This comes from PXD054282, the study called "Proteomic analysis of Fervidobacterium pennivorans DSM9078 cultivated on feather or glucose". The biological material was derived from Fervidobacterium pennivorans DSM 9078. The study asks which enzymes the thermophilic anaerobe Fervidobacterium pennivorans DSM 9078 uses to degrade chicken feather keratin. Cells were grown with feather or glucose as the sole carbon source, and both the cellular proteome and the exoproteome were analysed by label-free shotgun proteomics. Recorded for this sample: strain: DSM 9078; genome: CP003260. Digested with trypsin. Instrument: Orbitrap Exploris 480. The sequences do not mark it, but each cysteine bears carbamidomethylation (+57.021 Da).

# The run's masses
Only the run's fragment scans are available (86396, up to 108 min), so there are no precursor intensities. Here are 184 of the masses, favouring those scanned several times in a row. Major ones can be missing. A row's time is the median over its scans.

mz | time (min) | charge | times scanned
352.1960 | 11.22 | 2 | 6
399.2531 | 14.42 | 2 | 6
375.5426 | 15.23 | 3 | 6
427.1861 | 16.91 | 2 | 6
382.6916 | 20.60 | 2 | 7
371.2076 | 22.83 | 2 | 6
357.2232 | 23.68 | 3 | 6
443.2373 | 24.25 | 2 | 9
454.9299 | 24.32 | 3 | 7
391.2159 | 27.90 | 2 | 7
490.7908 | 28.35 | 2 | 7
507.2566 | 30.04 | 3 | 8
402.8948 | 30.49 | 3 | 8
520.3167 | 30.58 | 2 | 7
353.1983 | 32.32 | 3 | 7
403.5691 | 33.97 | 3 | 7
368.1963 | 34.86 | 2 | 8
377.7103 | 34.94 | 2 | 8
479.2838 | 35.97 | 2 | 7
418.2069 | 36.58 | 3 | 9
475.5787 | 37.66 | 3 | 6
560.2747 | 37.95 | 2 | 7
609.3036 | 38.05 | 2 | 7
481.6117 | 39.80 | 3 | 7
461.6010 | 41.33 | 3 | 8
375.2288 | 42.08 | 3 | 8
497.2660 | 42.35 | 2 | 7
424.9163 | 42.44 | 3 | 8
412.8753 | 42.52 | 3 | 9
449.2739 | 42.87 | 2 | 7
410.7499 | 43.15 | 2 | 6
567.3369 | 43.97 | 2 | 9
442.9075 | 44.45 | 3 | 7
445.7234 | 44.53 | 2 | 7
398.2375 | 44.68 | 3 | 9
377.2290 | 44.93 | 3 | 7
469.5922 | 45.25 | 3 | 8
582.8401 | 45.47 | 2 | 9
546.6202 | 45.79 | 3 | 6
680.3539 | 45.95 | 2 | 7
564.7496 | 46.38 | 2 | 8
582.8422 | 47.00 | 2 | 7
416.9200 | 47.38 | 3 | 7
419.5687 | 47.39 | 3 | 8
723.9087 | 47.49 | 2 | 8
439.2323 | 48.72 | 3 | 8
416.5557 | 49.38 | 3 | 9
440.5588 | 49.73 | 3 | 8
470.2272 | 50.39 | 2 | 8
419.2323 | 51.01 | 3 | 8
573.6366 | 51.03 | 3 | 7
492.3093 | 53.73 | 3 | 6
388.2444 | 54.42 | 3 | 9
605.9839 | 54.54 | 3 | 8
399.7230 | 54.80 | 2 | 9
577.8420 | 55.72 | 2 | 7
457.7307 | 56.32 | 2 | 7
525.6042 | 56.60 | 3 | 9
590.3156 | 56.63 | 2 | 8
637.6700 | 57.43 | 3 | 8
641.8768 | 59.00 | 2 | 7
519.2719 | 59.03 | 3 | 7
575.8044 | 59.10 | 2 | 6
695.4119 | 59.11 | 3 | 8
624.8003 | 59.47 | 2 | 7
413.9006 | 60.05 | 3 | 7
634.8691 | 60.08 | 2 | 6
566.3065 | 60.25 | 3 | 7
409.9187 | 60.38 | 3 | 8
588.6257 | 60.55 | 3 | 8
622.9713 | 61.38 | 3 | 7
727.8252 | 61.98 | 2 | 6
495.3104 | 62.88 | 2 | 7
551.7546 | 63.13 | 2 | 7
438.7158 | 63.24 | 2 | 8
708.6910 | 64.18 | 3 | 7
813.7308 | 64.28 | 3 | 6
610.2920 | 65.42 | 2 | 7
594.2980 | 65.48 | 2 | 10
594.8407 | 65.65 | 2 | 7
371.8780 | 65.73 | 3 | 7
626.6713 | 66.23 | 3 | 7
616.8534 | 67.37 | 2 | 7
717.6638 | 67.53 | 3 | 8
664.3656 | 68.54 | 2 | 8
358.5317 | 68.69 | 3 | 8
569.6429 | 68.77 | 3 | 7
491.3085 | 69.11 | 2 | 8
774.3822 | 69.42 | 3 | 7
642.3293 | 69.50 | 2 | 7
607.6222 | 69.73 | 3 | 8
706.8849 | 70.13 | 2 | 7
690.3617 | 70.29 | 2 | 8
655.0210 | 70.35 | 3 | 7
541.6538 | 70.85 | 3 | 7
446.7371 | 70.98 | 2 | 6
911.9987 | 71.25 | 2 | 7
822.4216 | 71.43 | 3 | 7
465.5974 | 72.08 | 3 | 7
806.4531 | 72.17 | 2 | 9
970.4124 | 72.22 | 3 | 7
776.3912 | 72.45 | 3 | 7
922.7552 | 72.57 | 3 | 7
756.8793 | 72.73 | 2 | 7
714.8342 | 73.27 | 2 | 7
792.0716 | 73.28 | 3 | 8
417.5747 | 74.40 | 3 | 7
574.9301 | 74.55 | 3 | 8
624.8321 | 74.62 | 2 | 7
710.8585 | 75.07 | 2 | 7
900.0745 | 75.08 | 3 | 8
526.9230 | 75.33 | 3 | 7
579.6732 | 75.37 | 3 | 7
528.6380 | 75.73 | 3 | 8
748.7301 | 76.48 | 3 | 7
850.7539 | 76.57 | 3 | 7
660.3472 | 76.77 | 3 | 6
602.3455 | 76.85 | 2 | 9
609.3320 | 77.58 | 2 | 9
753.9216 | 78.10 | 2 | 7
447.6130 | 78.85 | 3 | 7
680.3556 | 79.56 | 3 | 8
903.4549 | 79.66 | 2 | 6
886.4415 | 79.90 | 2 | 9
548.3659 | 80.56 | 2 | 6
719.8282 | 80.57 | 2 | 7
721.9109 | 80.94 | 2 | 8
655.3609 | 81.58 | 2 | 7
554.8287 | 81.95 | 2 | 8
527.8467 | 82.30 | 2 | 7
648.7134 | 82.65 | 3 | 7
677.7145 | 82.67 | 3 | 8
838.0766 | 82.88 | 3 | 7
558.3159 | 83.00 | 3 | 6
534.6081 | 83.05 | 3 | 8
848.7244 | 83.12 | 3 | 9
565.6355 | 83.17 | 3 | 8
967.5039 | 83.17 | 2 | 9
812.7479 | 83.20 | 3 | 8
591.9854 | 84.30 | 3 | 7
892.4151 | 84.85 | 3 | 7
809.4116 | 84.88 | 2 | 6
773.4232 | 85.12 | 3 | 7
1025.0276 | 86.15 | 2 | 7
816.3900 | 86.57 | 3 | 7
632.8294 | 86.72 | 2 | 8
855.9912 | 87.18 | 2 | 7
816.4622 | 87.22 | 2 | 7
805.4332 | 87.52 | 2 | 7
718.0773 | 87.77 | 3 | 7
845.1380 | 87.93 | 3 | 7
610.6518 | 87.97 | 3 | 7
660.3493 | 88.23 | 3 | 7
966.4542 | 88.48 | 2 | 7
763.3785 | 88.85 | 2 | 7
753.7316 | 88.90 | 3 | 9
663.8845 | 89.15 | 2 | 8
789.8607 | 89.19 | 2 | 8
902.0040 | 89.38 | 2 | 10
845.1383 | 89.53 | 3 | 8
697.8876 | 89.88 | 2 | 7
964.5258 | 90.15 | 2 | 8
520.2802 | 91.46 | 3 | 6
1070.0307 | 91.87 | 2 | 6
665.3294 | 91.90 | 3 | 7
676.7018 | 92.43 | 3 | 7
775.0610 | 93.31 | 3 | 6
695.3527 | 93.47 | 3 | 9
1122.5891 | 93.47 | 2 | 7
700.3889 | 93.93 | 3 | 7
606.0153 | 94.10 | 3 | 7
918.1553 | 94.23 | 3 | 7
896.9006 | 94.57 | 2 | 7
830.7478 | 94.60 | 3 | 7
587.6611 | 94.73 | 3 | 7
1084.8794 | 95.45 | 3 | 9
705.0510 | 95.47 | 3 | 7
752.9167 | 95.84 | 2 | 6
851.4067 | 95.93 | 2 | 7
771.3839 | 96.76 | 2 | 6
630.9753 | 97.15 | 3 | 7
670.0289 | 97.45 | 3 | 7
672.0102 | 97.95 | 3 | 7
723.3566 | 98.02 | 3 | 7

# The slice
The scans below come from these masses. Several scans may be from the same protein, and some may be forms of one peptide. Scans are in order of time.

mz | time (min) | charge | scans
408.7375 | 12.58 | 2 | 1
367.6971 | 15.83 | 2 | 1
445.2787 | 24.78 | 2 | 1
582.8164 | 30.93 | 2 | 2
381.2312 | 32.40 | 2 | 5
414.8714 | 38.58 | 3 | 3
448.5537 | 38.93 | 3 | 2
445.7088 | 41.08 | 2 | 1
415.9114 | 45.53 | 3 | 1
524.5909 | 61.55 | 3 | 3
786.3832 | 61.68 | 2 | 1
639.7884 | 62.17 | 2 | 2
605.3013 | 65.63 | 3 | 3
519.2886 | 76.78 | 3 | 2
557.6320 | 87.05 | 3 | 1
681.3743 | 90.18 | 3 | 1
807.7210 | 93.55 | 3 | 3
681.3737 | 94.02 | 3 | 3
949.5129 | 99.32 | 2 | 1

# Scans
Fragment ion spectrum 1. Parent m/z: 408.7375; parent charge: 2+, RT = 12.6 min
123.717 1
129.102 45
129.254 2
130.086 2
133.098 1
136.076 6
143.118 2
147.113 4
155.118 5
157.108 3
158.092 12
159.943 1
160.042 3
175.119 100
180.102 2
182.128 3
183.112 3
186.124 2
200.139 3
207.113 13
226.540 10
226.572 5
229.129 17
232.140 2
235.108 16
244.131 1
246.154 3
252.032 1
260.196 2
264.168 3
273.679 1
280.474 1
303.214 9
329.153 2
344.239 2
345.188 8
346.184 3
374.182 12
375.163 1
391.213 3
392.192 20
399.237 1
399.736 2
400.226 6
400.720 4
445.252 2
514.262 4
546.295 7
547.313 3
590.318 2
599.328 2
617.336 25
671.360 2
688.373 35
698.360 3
Possible peptides:
1) KAATVNGR (99%)
Source protein: Carbohydrate ABC transporter substrate-binding protein, CUT1 family (Ferpe_0504, H9UAU9)
Annotation:
mz,ion
157.108,y1-H2O
158.092,y1-NH3
175.119,y1
182.128,b2-H2O
183.112,b2-NH3
200.139,b2
232.140,y2
244.131,AAT internal
329.153,y3-NH3
346.184,y3
399.736,parent-H2O 2+
400.226,parent-NH3 2+
445.252,y4
546.295,y5
599.328,y6-H2O
617.336,y6
688.373,y7

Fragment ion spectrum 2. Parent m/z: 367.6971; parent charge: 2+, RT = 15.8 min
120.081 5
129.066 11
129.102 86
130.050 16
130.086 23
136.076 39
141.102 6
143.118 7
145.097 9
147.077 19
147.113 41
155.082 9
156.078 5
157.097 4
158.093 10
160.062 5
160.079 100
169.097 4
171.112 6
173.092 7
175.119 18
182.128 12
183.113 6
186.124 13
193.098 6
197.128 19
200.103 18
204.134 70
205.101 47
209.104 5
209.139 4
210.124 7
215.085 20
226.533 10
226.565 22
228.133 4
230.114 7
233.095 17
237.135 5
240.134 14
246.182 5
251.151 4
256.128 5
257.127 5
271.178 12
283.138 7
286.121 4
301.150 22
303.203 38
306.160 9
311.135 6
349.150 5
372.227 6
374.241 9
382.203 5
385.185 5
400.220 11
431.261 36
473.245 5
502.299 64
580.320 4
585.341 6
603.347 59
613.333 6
Possible peptides:
1) MTAGAVGK (99%)
Source protein: Carbohydrate ABC transporter substrate-binding protein, CUT1 family (Ferpe_0504, H9UAU9)
Annotation:
mz,ion
129.066,AG internal
129.102,y1-H2O
130.086,y1-NH3
143.118,AV-CO internal
145.097,TA-CO internal
147.113,y1
155.082,TA-H2O internal
157.097,VG internal
171.112,AV internal
173.092,TA internal
186.124,y2-H2O
200.103,AGA internal
204.134,y2
205.101,a2
215.085,b2-H2O
228.133,GAV internal
230.114,TAG internal
233.095,b2
286.121,b3-H2O
301.150,TAGA internal
303.203,y3
374.241,y4
431.261,y5
502.299,y6
585.341,y7-H2O
603.347,y7

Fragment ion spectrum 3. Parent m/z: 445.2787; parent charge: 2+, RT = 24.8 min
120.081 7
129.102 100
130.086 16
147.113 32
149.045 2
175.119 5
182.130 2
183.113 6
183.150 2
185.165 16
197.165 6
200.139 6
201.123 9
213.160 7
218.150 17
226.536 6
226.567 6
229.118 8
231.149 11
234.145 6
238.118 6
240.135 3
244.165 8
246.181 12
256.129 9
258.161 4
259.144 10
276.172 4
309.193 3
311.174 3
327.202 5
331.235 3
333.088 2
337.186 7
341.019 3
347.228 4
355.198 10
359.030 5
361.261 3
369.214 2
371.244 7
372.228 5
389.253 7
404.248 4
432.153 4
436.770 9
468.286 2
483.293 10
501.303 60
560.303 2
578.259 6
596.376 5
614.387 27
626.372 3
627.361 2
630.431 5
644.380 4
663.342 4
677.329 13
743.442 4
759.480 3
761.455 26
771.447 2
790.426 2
Possible peptides:
1) KFLPGTVK (99%)
Source protein: Carbohydrate ABC transporter substrate-binding protein, CUT1 family (Ferpe_0504, H9UAU9)
Annotation:
mz,ion
120.081,F immonium
129.102,y1-H2O
130.086,y1-NH3
147.113,y1
183.113,TV-H2O internal
201.123,TV internal
238.118,PGT-H2O internal
246.181,y2
256.129,PGT internal
258.161,b2-H2O
259.144,b2-NH3
276.172,b2
347.228,y3
355.198,PGTV internal
361.261,a3
369.214,LPGT internal
371.244,b3-H2O
372.228,b7 2+
389.253,b3
404.248,y4
436.770,parent-NH3 2+
483.293,y5-H2O
501.303,y5
596.376,y6-H2O
614.387,y6
626.372,b6-H2O
644.380,b6
743.442,b7
761.455,y7

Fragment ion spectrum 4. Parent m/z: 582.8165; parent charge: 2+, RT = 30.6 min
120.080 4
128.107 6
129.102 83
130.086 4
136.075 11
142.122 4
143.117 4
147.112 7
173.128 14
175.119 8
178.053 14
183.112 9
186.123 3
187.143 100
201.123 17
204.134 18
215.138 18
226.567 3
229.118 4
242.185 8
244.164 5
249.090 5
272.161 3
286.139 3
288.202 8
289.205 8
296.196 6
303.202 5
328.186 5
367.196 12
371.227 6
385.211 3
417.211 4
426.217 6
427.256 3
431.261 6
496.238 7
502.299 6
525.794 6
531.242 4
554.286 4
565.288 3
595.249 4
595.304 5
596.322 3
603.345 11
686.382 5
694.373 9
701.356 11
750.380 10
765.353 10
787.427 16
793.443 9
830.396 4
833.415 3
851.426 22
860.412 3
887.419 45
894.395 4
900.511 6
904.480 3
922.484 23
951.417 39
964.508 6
Against scan 2, this peptide measures about 430.24 Da heavier. Recurring here: scan 2's y1, y2, y3, y5, y6 and y7.
Possible peptides:
1) VTITM(+15.99)TAGAVGK (99%)
Source protein: Carbohydrate ABC transporter substrate-binding protein, CUT1 family (Ferpe_0504, H9UAU9)
Annotation:
mz,ion
129.102,y1-H2O
130.086,y1-NH3
147.112,y1
173.128,a2
183.112,b2-H2O
186.123,y2-H2O
201.123,b2
204.134,y2
296.196,b3-H2O
303.202,y3
417.211,y9-H2O 2+
426.217,y9 2+
431.261,y5
502.299,y6
603.345,y7
686.382,y8-CH4SO
750.380,y8
787.427,y9-CH4SO
833.415,y9-H2O
851.426,y9
900.511,y10-CH4SO
964.508,y10
Likely interfering peptide: TIGEGLSM(+15.99)GER [z=2] - y1 175.119, b2 215.138, b3 272.161, y5 595.249, y7 765.353, y8 894.395, y9 951.417

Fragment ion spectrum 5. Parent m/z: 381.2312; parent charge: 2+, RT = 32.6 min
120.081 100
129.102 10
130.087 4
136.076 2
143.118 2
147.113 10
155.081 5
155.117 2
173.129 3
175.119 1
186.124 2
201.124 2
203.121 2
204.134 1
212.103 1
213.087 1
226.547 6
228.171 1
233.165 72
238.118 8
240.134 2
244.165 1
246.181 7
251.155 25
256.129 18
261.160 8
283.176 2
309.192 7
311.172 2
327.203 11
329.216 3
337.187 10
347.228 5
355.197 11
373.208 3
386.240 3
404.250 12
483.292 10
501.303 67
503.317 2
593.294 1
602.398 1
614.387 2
Against scan 3, the neutral mass is about 128.10 Da lighter. Recurring here: that scan's y1, y2, y3, y4, y5 and y6. Moved by the same mass: scan 3's b3 to 261.160 (b2 here).
Possible peptides:
1) FLPGTVK (99%)
Source protein: Carbohydrate ABC transporter substrate-binding protein, CUT1 family (Ferpe_0504, H9UAU9)
Annotation:
mz,ion
120.081,F immonium
129.102,y1-H2O
130.087,y1-NH3
147.113,y1
155.081,PG internal
173.129,TV-CO internal
201.124,TV internal
228.171,y2-H2O
233.165,a2
238.118,PGT-H2O internal
246.181,y2
251.155,y5 2+
256.129,PGT internal
261.160,b2
329.216,y3-H2O
347.228,y3
355.197,PGTV internal
386.240,y4-H2O
404.250,y4
483.292,y5-H2O
501.303,y5
614.387,y6

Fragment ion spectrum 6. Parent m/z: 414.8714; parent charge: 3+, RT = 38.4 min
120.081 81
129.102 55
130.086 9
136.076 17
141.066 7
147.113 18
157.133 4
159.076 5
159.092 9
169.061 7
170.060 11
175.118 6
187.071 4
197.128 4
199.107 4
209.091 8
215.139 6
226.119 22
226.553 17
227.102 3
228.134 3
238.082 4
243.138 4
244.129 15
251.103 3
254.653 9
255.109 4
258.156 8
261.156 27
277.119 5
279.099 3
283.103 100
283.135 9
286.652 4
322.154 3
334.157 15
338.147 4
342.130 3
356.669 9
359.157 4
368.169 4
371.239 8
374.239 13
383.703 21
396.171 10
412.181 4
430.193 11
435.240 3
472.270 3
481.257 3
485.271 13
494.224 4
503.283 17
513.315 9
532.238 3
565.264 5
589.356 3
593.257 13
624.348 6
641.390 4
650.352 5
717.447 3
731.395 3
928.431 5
Possible peptides:
1) ADKDYFELNK (99%)
Source protein: Carbohydrate ABC transporter substrate-binding protein, CUT1 family (Ferpe_0504, H9UAU9)
Annotation:
mz,ion
120.081,F immonium
129.102,y1-H2O
130.086,y1-NH3
136.076,Y immonium
147.113,y1
159.076,a2
169.061,b2-H2O
187.071,b2
243.138,y4-H2O 2+
244.129,y2-NH3
261.156,y2
359.157,DKD internal
374.239,y3
412.181,b4-H2O
430.193,b4
485.271,y4-H2O
503.283,y4
565.264,a5
593.257,b5
650.352,y5

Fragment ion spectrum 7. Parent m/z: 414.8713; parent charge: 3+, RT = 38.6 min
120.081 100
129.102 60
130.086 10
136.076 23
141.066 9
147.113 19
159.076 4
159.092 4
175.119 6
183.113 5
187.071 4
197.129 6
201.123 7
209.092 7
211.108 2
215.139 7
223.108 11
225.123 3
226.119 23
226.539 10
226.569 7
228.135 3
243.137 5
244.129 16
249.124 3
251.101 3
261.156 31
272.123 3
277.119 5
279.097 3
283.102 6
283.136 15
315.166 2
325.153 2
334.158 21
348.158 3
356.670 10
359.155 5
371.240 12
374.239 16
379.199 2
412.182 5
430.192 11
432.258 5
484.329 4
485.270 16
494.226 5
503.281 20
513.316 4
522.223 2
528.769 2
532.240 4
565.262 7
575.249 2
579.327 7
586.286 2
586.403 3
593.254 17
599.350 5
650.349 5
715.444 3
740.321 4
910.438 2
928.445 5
The same precursor as scan 6 and at about the same time. Recurring here: scan 6's b2, b4, b5, y1, y2, y3, y4 and y5.
Possible peptides:
1) ADKDYFELNK (99%)
Source protein: Carbohydrate ABC transporter substrate-binding protein, CUT1 family (Ferpe_0504, H9UAU9)
Annotation:
mz,ion
120.081,F immonium
129.102,y1-H2O
130.086,y1-NH3
136.076,Y immonium
147.113,y1
159.076,a2
187.071,b2
228.135,LN internal
243.137,y4-H2O 2+
244.129,y2-NH3
249.124,FE-CO internal
251.101,DY-CO internal
261.156,y2
277.119,FE internal
279.097,DY internal
315.166,b3
359.155,DKD internal
374.239,y3
412.182,b4-H2O
430.192,b4
485.270,y4-H2O
503.281,y4
522.223,DKDY internal
528.769,y8 2+
565.262,a5
575.249,b5-H2O
586.286,y9 2+
593.254,b5
650.349,y5
740.321,b6
910.438,y7-H2O
928.445,y7

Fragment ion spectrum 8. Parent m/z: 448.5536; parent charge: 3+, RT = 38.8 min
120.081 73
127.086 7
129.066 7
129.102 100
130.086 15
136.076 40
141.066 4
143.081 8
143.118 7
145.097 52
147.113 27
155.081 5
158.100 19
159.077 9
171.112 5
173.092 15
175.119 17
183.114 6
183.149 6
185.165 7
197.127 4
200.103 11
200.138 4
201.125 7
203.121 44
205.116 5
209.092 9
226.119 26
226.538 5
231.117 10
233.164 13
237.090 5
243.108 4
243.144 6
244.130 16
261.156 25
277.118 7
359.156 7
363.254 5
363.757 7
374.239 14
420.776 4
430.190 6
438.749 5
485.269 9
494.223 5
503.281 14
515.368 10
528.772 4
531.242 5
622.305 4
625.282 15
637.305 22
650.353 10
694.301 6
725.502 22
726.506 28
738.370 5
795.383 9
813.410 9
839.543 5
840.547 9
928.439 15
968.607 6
Against scan 6, this peptide measures about 101.05 Da heavier. Recurring here: scan 6's y1, y2, y3, y4 and y5. Shifted by that mass: that scan's b4 to 531.242 (b5 here), b5 to 694.301 (b6 here).
Possible peptides:
1) TADKDYFELNK (99%)
Source protein: Carbohydrate ABC transporter substrate-binding protein, CUT1 family (Ferpe_0504, H9UAU9)
Annotation:
mz,ion
120.081,F immonium
129.102,y1-H2O
130.086,y1-NH3
136.076,Y immonium
145.097,a2
147.113,y1
155.081,b2-H2O
173.092,b2
243.144,y2-H2O
244.130,y2-NH3
261.156,y2
277.118,FE internal
359.156,DKD internal
374.239,y3
430.190,ADKD internal
485.269,y4-H2O
503.281,y4
528.772,y8 2+
531.242,b5
650.353,y5
694.301,b6
813.410,y6
928.439,y7

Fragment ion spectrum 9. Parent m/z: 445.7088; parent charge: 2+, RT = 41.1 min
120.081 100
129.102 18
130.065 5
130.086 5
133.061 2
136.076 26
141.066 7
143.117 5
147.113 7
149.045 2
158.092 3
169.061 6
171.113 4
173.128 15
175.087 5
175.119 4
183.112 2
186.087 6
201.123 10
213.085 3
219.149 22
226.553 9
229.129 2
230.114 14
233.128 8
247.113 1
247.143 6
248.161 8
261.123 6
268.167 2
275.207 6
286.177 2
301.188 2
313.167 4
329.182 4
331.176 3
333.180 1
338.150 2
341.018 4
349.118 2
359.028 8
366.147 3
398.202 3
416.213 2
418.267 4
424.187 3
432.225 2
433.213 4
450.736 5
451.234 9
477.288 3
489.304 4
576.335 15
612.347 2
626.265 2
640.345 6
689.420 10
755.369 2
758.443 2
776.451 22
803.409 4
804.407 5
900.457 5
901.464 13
Possible peptides:
1) VSVM(+15.99)PMPN (50%)
2) VSVMPM(+15.99)PN (5%)
3) another sequence or form (45%)
Source protein: Carbohydrate ABC transporter substrate-binding protein, CUT1 family (Ferpe_0504, H9UAU9), if the peptide is right
Annotation, taking the likeliest candidate:
mz,ion
133.061,y1
213.085,y2-NH3
230.114,y2
268.167,b3-H2O
286.177,b3
433.213,b4

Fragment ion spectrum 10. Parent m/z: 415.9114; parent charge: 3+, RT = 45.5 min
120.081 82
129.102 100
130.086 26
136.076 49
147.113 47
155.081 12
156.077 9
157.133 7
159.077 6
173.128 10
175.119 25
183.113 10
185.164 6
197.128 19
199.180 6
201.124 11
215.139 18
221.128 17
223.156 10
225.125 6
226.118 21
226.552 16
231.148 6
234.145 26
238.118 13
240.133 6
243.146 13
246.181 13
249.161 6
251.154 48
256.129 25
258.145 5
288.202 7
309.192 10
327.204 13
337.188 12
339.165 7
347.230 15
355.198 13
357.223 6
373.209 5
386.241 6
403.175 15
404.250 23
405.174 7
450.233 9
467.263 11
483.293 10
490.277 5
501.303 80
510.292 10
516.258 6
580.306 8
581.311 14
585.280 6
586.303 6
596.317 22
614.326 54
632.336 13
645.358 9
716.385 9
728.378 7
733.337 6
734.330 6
Compared with scan 3, the neutral mass is about 356.17 Da heavier. The peaks in common include that scan's y1, y2, y3, y4 and y5. Moved by the same mass: that scan's b2 to 632.336 (b5 here).
Possible peptides:
1) ELNKFLPGTVK (99%)
Source protein: Carbohydrate ABC transporter substrate-binding protein, CUT1 family (Ferpe_0504, H9UAU9)
Annotation:
mz,ion
120.081,F immonium
129.102,y1-H2O
130.086,y1-NH3
147.113,y1
155.081,PG internal
159.077,GT internal
173.128,TV-CO internal
183.113,TV-H2O internal
201.124,TV internal
215.139,a2
225.125,b2-H2O
238.118,PGT-H2O internal
240.133,GTV-H2O internal
243.146,NK internal
246.181,y2
251.154,y5 2+
256.129,PGT internal
258.145,GTV internal
339.165,b3-H2O
347.230,y3
355.198,PGTV internal
386.241,y4-H2O
404.250,y4
467.263,b4-H2O
483.293,y5-H2O
501.303,y5
614.326,b5-H2O
632.336,b5

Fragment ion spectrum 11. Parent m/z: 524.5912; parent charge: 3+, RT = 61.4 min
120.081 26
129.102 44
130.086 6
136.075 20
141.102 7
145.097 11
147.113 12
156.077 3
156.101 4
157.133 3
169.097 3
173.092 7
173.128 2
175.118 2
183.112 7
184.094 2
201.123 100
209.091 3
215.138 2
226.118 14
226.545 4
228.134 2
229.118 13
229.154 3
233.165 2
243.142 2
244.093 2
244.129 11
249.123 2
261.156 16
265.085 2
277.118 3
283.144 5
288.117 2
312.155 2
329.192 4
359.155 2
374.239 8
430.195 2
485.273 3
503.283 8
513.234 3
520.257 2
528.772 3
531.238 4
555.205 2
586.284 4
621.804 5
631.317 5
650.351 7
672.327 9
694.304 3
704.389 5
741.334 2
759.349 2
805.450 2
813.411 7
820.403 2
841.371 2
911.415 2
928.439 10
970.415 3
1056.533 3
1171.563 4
Compared with scan 8, this peptide measures about 228.11 Da heavier. The peaks in common include that scan's y1, y2, y3, y4, y5, y6, y7 and y8 2+. Moved by the same mass: scan 8's b5 to 759.349 (b7 here).
Possible peptides:
1) DLTADKDYFELNK (99%)
Source protein: Carbohydrate ABC transporter substrate-binding protein, CUT1 family (Ferpe_0504, H9UAU9)
Annotation:
mz,ion
120.081,F immonium
129.102,y1-H2O
130.086,y1-NH3
136.075,Y immonium
145.097,TA-CO internal
147.113,y1
173.092,TA internal
201.123,a2
215.138,LT internal
228.134,LN internal
229.118,b2
243.142,y4-H2O 2+
244.129,y2-NH3
249.123,FE-CO internal
261.156,y2
277.118,FE internal
288.117,TAD internal
312.155,b3-H2O
359.155,DKD internal
374.239,y3
430.195,ADKD internal
485.273,y4-H2O
503.283,y4
520.257,y8-NH3 2+
528.772,y8 2+
555.205,DYFE internal
586.284,y9 2+
621.804,y10 2+
650.351,y5
672.327,y11 2+
741.334,b7-H2O
759.349,b7
813.411,y6
911.415,y7-NH3
928.439,y7
1056.533,y8
1171.563,y9

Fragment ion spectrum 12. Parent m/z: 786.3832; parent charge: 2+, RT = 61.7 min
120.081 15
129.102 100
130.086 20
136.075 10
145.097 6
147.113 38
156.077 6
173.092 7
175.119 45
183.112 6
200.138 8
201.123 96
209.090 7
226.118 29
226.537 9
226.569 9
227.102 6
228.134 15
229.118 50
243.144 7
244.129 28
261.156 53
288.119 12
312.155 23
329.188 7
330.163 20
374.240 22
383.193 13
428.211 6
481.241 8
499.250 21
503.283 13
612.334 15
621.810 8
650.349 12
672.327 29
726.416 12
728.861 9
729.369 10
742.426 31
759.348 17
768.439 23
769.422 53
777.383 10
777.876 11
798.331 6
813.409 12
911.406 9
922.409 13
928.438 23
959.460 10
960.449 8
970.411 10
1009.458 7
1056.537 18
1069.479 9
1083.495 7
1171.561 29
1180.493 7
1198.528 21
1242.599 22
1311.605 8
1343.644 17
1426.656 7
The same neutral mass as scan 11, at another charge and at about the same time. Shared peaks include scan 11's y4, y5, y6, y7, y8, y9, y10 2+ and y11 2+.
Possible peptides:
1) DLTADKDYFELNK (99%)
Source protein: Carbohydrate ABC transporter substrate-binding protein, CUT1 family (Ferpe_0504, H9UAU9)
Annotation:
mz,ion
120.081,F immonium
129.102,y1-H2O
130.086,y1-NH3
136.075,Y immonium
145.097,TA-CO internal
147.113,y1
173.092,TA internal
200.138,LN-CO internal
201.123,a2
228.134,LN internal
229.118,b2
243.144,y2-H2O
244.129,y2-NH3
261.156,y2
288.119,TAD internal
312.155,b3-H2O
330.163,b3
374.240,y3
383.193,b4-H2O
503.283,y4
621.810,y10 2+
650.349,y5
672.327,y11 2+
728.861,y12 2+
729.369,y12 2+ iso1
759.348,b7
777.383,parent-H2O 2+
777.876,parent-NH3 2+
813.409,y6
911.406,y7-NH3
922.409,b8
928.438,y7
1056.537,y8
1069.479,b9
1171.561,y9
1198.528,b10
1242.599,y10
1311.605,b11
1343.644,y11

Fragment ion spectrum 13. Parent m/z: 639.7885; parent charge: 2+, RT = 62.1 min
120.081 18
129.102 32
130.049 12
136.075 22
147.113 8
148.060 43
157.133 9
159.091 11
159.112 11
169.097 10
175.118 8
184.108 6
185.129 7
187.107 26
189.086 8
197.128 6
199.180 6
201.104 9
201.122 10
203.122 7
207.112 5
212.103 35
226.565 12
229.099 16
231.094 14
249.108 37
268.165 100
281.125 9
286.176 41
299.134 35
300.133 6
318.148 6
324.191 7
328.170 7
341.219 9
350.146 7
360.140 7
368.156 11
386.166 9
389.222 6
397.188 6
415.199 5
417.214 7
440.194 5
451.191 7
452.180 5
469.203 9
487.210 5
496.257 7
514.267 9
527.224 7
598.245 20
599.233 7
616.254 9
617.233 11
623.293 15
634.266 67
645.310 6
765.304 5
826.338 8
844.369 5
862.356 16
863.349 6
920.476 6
Possible peptides:
1) VSVMPMPNSSTE (99%)
Source protein: Carbohydrate ABC transporter substrate-binding protein, CUT1 family (Ferpe_0504, H9UAU9)
Annotation:
mz,ion
130.049,y1-H2O
148.060,y1
159.112,a2
169.097,b2-H2O
184.108,PN-CO internal
187.107,b2
189.086,ST internal
201.104,MP-CO internal
212.103,PN internal
229.099,MP internal
231.094,y2-H2O
249.108,y2
268.165,b3-H2O
281.125,PNS-H2O internal
286.176,b3
299.134,PNS internal
318.148,SVM internal
328.170,VMP internal
360.140,MPM internal
386.166,PNSS internal
389.222,a4
415.199,SVMP internal
417.214,b4
440.194,PMPN internal
487.210,PNSST internal
496.257,b5-H2O
514.267,b5
527.224,PMPNS internal
616.254,y6-H2O
617.233,y6-NH3
634.266,y6
645.310,b6
765.304,y7
862.356,y8

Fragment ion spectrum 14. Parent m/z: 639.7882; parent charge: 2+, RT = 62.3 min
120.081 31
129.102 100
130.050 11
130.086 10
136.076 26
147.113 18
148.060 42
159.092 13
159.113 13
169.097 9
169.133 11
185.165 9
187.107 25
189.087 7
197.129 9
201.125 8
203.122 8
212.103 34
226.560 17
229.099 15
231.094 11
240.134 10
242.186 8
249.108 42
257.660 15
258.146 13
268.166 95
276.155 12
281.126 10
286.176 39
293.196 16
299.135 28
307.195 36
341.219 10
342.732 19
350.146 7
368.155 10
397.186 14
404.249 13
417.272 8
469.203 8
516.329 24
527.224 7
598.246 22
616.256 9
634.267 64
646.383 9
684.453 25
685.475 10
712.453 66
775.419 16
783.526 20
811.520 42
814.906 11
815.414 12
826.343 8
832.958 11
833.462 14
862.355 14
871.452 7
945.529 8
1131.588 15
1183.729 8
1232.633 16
The same precursor as scan 13 and at about the same time. Recurring here: that scan's b2, b3, y1, y2, y6 and y8.
Possible peptides:
1) VSVMPMPNSSTE (99%)
Source protein: Carbohydrate ABC transporter substrate-binding protein, CUT1 family (Ferpe_0504, H9UAU9)
Annotation:
mz,ion
130.050,y1-H2O
148.060,y1
159.113,a2
169.097,b2-H2O
187.107,b2
249.108,y2
268.166,b3-H2O
281.126,PNS-H2O internal
286.176,b3
299.135,PNS internal
616.256,y6-H2O
634.267,y6
862.355,y8

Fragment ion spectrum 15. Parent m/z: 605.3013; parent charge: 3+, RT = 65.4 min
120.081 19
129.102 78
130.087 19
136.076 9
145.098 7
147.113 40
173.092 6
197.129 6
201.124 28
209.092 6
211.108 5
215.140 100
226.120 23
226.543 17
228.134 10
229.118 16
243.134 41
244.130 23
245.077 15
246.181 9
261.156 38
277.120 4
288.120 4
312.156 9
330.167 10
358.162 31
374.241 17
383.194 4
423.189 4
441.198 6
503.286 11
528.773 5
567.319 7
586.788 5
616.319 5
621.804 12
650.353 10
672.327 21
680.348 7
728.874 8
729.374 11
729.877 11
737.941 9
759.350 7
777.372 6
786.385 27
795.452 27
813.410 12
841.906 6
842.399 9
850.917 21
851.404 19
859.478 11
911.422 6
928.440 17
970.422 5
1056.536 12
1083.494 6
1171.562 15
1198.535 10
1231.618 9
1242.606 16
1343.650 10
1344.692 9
Against scan 12, the neutral mass is about 242.13 Da heavier. The peaks in common include that scan's y7, y8, y9, y10, y10 2+, y11, y11 2+ and y12 2+.
Possible peptides:
1) LEDLTADKDYFELNK (99%)
Source protein: Carbohydrate ABC transporter substrate-binding protein, CUT1 family (Ferpe_0504, H9UAU9)
Annotation:
mz,ion
120.081,F immonium
129.102,y1-H2O
130.087,y1-NH3
136.076,Y immonium
145.098,TA-CO internal
147.113,y1
173.092,TA internal
201.124,DL-CO internal
215.140,a2
228.134,LN internal
229.118,DL internal
243.134,b2
244.130,y2-NH3
245.077,ED internal
261.156,y2
277.120,FE internal
288.120,TAD internal
330.167,a3
358.162,b3
374.241,y3
503.286,y4
528.773,y8 2+
621.804,y10 2+
650.353,y5
672.327,y11 2+
728.874,y12 2+
729.374,y12 2+ iso1
729.877,y12 2+ iso2
777.372,b13 2+
786.385,y13 2+
813.410,y6
841.906,y14-H2O 2+
842.399,y14-NH3 2+
911.422,y7-NH3
928.440,y7
1056.536,y8
1171.562,y9
1242.606,y10
1343.650,y11

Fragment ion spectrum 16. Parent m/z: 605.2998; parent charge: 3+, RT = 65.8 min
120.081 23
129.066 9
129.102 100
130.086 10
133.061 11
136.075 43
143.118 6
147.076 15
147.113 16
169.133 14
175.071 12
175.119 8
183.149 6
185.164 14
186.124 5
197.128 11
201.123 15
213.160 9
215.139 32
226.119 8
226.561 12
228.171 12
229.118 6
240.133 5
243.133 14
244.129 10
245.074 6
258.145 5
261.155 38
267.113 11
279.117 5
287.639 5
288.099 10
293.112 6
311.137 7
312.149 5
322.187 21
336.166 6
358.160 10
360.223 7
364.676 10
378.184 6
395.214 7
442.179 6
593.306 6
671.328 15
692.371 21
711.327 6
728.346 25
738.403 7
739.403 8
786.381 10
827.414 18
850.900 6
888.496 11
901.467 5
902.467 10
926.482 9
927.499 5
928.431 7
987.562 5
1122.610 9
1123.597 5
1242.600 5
Same precursor as scan 15 and at about the same time. Shared peaks include that scan's b2, b3, y1, y2, y7, y10 and y13 2+.
Possible peptides:
1) LEDLTADKDYFELNK (99%)
Source protein: Carbohydrate ABC transporter substrate-binding protein, CUT1 family (Ferpe_0504, H9UAU9)
Annotation:
mz,ion
120.081,F immonium
129.102,y1-H2O
130.086,y1-NH3
136.075,Y immonium
147.113,y1
215.139,a2
243.133,b2
244.129,y2-NH3
261.155,y2
358.160,b3
786.381,y13 2+
850.900,y14 2+
928.431,y7
1242.600,y10

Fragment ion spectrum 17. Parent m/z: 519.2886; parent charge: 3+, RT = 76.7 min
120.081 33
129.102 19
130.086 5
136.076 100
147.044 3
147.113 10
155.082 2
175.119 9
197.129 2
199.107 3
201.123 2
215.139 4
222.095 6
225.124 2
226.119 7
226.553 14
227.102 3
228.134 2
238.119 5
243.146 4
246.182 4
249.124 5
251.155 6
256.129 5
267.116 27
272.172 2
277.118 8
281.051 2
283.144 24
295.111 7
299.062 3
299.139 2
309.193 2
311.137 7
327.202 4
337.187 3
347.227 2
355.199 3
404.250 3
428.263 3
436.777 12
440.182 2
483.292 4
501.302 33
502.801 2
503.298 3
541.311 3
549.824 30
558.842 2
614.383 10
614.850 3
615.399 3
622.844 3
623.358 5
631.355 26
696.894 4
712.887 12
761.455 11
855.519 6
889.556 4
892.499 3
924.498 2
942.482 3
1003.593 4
Relative to scan 10, this peptide measures about 310.13 Da heavier. The peaks in common include scan 10's y1, y2, y3, y4, y5 and y5 2+. Moved by the same mass: that scan's b5 to 942.482 (b7 here).
Possible peptides:
1) YFELNKFLPGTVK (99%)
Source protein: Carbohydrate ABC transporter substrate-binding protein, CUT1 family (Ferpe_0504, H9UAU9)
Annotation:
mz,ion
120.081,F immonium
129.102,y1-H2O
130.086,y1-NH3
136.076,Y immonium
147.113,y1
155.082,PG internal
201.123,TV internal
228.134,LN internal
238.119,PGT-H2O internal
243.146,NK internal
246.182,y2
249.124,FE-CO internal
251.155,y5 2+
256.129,PGT internal
277.118,FE internal
283.144,a2
311.137,b2
347.227,y3
355.199,PGTV internal
404.250,y4
440.182,b3
483.292,y5-H2O
501.302,y5
503.298,LNKF internal
558.842,y10 2+
614.383,y6
614.850,y11-NH3 2+
623.358,y11 2+
696.894,y12 2+
761.455,y7
889.556,y8
942.482,b7
1003.593,y9

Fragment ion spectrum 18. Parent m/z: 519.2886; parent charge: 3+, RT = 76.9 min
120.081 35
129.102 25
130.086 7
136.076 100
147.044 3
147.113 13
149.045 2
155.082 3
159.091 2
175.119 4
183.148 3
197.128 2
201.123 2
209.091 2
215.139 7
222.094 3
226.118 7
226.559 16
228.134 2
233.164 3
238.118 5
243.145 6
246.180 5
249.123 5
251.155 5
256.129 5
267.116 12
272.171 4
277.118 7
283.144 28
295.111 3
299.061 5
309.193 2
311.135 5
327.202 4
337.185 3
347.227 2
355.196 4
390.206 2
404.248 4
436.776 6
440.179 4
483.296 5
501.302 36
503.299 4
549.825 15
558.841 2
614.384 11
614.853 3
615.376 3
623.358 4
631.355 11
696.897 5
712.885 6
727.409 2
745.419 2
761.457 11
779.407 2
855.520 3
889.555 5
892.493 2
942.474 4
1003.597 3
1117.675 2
The same precursor as scan 17 and at about the same time. Shared peaks include scan 17's y5 2+, y6, y7, y8, y9, y10 2+, y11 2+ and y12 2+.
Possible peptides:
1) YFELNKFLPGTVK (99%)
Source protein: Carbohydrate ABC transporter substrate-binding protein, CUT1 family (Ferpe_0504, H9UAU9)
Annotation:
mz,ion
120.081,F immonium
129.102,y1-H2O
130.086,y1-NH3
136.076,Y immonium
147.113,y1
155.082,PG internal
201.123,TV internal
228.134,LN internal
238.118,PGT-H2O internal
243.145,NK internal
246.180,y2
249.123,FE-CO internal
251.155,y5 2+
256.129,PGT internal
277.118,FE internal
283.144,a2
311.135,b2
347.227,y3
355.196,PGTV internal
404.248,y4
440.179,b3
483.296,y5-H2O
501.302,y5
503.299,LNKF internal
558.841,y10 2+
614.384,y6
614.853,y11-NH3 2+
623.358,y11 2+
696.897,y12 2+
761.457,y7
889.555,y8
942.474,b7
1003.597,y9

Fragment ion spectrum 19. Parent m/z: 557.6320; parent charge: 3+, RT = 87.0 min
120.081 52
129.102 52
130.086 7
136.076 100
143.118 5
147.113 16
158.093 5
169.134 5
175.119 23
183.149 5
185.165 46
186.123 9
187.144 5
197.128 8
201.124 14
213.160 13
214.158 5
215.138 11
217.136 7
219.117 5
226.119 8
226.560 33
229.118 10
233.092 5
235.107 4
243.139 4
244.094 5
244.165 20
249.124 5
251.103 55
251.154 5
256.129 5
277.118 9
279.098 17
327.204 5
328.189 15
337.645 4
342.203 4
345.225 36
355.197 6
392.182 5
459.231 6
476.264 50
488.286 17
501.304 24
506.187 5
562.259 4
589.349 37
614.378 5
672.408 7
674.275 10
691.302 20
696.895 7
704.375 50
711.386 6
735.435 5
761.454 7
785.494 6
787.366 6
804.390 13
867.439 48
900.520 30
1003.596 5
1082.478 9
Relative to scan 17, the neutral mass is about 115.03 Da heavier. The peaks in common include scan 17's y1, y5, y5 2+, y6, y7, y9 and y12 2+.
Possible peptides:
1) DYFELNKFLPGTVK (90%)
Source protein: Carbohydrate ABC transporter substrate-binding protein, CUT1 family (Ferpe_0504, H9UAU9)
Annotation:
mz,ion
120.081,F immonium
129.102,y1-H2O
130.086,y1-NH3
136.076,Y immonium
147.113,y1
251.103,a2
251.154,y5 2+
256.129,PGT internal
279.098,b2
355.197,PGTV internal
501.304,y5
614.378,y6
696.895,y12 2+
761.454,y7
1003.596,y9
Likely interfering peptide: GKDFNELYDLMGLR [z=3] - y1 175.119, b2 186.123, y3 345.225, y4 476.264, b5 562.259, y5 589.349, b6 691.302, y6 704.375, b7 804.390, y7 867.439, b9 1082.478

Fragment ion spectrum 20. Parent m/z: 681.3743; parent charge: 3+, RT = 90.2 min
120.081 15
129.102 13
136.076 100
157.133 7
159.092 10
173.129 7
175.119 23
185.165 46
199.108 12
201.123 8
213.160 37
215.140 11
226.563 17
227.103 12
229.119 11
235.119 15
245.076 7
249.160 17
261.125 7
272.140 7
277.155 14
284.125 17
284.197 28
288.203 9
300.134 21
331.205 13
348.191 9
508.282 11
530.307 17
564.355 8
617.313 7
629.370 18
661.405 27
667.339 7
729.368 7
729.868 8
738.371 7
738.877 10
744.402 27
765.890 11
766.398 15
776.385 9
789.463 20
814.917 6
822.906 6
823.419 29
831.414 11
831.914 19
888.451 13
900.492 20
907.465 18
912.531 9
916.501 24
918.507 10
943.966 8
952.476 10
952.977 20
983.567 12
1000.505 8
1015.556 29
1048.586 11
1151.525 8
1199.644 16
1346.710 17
Possible peptides:
1) IVAIPW(+15.99)FTDAGLLYYRK (40%)
2) another sequence or form (60%)
Source protein: Carbohydrate ABC transporter substrate-binding protein, CUT1 family (Ferpe_0504, H9UAU9), if the peptide is right
Annotation:
mz,ion
120.081,F immonium
129.102,y1-H2O
136.076,Y immonium
159.092,W immonium
185.165,a2
213.160,b2
284.197,b3
765.890,y12-H2O 2+
766.398,y12-H2O 2+ iso1
823.419,y13 2+
912.531,y7
983.567,y8
1199.644,y10
1346.710,y11

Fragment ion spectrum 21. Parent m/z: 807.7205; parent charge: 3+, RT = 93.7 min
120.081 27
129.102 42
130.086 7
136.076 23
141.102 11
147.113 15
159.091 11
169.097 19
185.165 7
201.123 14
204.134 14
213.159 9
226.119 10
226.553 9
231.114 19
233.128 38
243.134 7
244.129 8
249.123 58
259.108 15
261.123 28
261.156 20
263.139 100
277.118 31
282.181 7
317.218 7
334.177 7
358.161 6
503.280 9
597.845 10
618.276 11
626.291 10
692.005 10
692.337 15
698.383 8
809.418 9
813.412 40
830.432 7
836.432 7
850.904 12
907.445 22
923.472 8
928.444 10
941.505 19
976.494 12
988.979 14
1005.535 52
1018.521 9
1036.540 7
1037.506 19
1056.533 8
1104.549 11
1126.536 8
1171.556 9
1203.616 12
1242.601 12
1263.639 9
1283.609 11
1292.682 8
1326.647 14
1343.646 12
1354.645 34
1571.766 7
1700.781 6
Compared with scan 15, this peptide measures about 607.26 Da heavier. Recurring here: scan 15's y2, y4, y6, y7, y8, y9, y10 and y11.
Possible peptides:
1) EFAPYLEDLTADKDYFELNK (99%)
Source protein: Carbohydrate ABC transporter substrate-binding protein, CUT1 family (Ferpe_0504, H9UAU9)
Annotation:
mz,ion
120.081,F immonium
129.102,y1-H2O
130.086,y1-NH3
136.076,Y immonium
147.113,y1
244.129,y2-NH3
249.123,a2
259.108,b2-H2O
261.156,y2
277.118,b2
358.161,LED internal
503.280,y4
618.276,PYLED internal
692.005,y17 3+
692.337,y17 3+ iso1
813.412,y6
850.904,y14 2+
907.445,y15 2+
928.444,y7
988.979,y16 2+
1037.506,y17 2+
1056.533,y8
1171.556,y9
1242.601,y10
1343.646,y11
1571.766,y13
1700.781,y14

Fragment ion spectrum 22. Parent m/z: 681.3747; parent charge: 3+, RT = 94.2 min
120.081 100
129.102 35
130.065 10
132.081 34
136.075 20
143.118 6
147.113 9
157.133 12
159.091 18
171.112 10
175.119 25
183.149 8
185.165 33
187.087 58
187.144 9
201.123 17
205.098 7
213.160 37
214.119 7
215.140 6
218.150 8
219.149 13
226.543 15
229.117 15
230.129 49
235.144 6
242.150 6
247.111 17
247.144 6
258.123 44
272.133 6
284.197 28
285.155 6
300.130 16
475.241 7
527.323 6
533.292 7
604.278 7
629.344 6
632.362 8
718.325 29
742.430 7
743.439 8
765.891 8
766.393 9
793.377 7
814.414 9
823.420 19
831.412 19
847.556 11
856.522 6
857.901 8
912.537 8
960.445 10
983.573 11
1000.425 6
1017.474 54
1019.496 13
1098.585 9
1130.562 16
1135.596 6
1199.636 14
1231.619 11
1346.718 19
Possible peptides:
1) IVAIPW(+15.99)FTDAGLLYYRK (70%)
2) another sequence or form (30%)
Source protein: Carbohydrate ABC transporter substrate-binding protein, CUT1 family (Ferpe_0504, H9UAU9), if the peptide is right
Annotation:
mz,ion
120.081,F immonium
129.102,y1-H2O
136.075,Y immonium
147.113,y1
159.091,W immonium
185.165,a2
213.160,b2
242.150,AGL internal
284.197,b3
629.344,y4
742.430,y5
765.891,y12-H2O 2+
766.393,y12-NH3 2+
814.414,y13-H2O 2+
823.420,y13 2+
912.537,y7
983.573,y8
1098.585,y9
1199.636,y10
1346.718,y11

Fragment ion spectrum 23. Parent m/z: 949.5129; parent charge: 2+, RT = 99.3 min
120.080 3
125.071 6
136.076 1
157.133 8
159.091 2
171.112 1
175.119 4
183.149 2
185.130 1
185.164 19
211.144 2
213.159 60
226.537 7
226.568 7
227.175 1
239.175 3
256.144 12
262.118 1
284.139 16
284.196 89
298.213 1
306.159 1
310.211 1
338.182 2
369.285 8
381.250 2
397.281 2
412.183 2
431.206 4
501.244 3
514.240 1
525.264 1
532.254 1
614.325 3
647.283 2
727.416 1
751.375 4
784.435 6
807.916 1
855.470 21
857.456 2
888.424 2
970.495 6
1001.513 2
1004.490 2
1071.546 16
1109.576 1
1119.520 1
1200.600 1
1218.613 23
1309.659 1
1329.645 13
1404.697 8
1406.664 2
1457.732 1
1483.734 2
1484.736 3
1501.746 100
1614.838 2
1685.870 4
Possible peptides:
1) IVAIPWFTDAGLLYYR (99%)
Source protein: Carbohydrate ABC transporter substrate-binding protein, CUT1 family (Ferpe_0504, H9UAU9)
Annotation:
mz,ion
120.080,F immonium
136.076,Y immonium
157.133,AI-CO internal
159.091,W immonium
171.112,VA internal
175.119,y1
183.149,IP-CO internal
185.130,AI internal
185.164,a2
211.144,IP internal
213.159,b2
227.175,LL internal
256.144,PW-CO internal
284.139,PW internal
284.196,b3
338.182,y2
369.285,a4
381.250,VAIP internal
397.281,b4
431.206,PWF internal
501.244,y3
532.254,PWFT internal
614.325,y4
647.283,PWFTD internal
727.416,y5
751.375,y12 2+
784.435,y6
807.916,y13 2+
855.470,y7
970.495,y8
1071.546,y9
1200.600,y10-H2O
1218.613,y10
1404.697,y11
1483.734,y12-H2O
1501.746,y12
1614.838,y13
1685.870,y14

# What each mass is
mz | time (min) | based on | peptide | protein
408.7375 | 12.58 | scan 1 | KAATVNGR | Carbohydrate ABC transporter substrate-binding protein, CUT1 family (H9UAU9)
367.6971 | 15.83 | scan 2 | MTAGAVGK | Carbohydrate ABC transporter substrate-binding protein, CUT1 family (H9UAU9)
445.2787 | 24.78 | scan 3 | KFLPGTVK | Carbohydrate ABC transporter substrate-binding protein, CUT1 family (H9UAU9)
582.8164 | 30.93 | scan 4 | VTITM(+15.99)TAGAVGK | Carbohydrate ABC transporter substrate-binding protein, CUT1 family (H9UAU9)
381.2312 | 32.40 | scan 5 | FLPGTVK | Carbohydrate ABC transporter substrate-binding protein, CUT1 family (H9UAU9)
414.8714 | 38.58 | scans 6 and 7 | ADKDYFELNK | Carbohydrate ABC transporter substrate-binding protein, CUT1 family (H9UAU9)
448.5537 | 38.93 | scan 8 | TADKDYFELNK | Carbohydrate ABC transporter substrate-binding protein, CUT1 family (H9UAU9)
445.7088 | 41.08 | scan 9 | VSVM(+15.99)PMPN (uncertain) | Carbohydrate ABC transporter substrate-binding protein, CUT1 family (H9UAU9), if the peptide is right
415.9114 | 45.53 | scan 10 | ELNKFLPGTVK | Carbohydrate ABC transporter substrate-binding protein, CUT1 family (H9UAU9)
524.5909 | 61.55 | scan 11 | DLTADKDYFELNK | Carbohydrate ABC transporter substrate-binding protein, CUT1 family (H9UAU9)
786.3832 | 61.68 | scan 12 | DLTADKDYFELNK | Carbohydrate ABC transporter substrate-binding protein, CUT1 family (H9UAU9)
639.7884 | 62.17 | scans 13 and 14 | VSVMPMPNSSTE | Carbohydrate ABC transporter substrate-binding protein, CUT1 family (H9UAU9)
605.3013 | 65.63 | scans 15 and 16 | LEDLTADKDYFELNK | Carbohydrate ABC transporter substrate-binding protein, CUT1 family (H9UAU9)
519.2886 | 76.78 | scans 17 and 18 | YFELNKFLPGTVK | Carbohydrate ABC transporter substrate-binding protein, CUT1 family (H9UAU9)
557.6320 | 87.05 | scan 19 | DYFELNKFLPGTVK | Carbohydrate ABC transporter substrate-binding protein, CUT1 family (H9UAU9)
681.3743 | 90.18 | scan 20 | IVAIPW(+15.99)FTDAGLLYYRK (only a guess) | Carbohydrate ABC transporter substrate-binding protein, CUT1 family (H9UAU9), if the peptide is right
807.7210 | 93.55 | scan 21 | EFAPYLEDLTADKDYFELNK | Carbohydrate ABC transporter substrate-binding protein, CUT1 family (H9UAU9)
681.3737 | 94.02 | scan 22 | IVAIPW(+15.99)FTDAGLLYYRK (uncertain) | Carbohydrate ABC transporter substrate-binding protein, CUT1 family (H9UAU9), if the peptide is right
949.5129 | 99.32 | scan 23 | IVAIPWFTDAGLLYYR | Carbohydrate ABC transporter substrate-binding protein, CUT1 family (H9UAU9)

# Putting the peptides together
- Scans 1, 2, 3, 4, 5, 6, 7, 8, 10, 11, 12, 13, 14, 15, 16, 17, 18, 19, 21 and 23: 15 peptides of Carbohydrate ABC transporter substrate-binding protein, CUT1 family (Ferpe_0504, H9UAU9). These scans cover residues 23-34, 55-66 and 94-143 of its 416 residues. Scans 9, 20 and 22 may belong here too.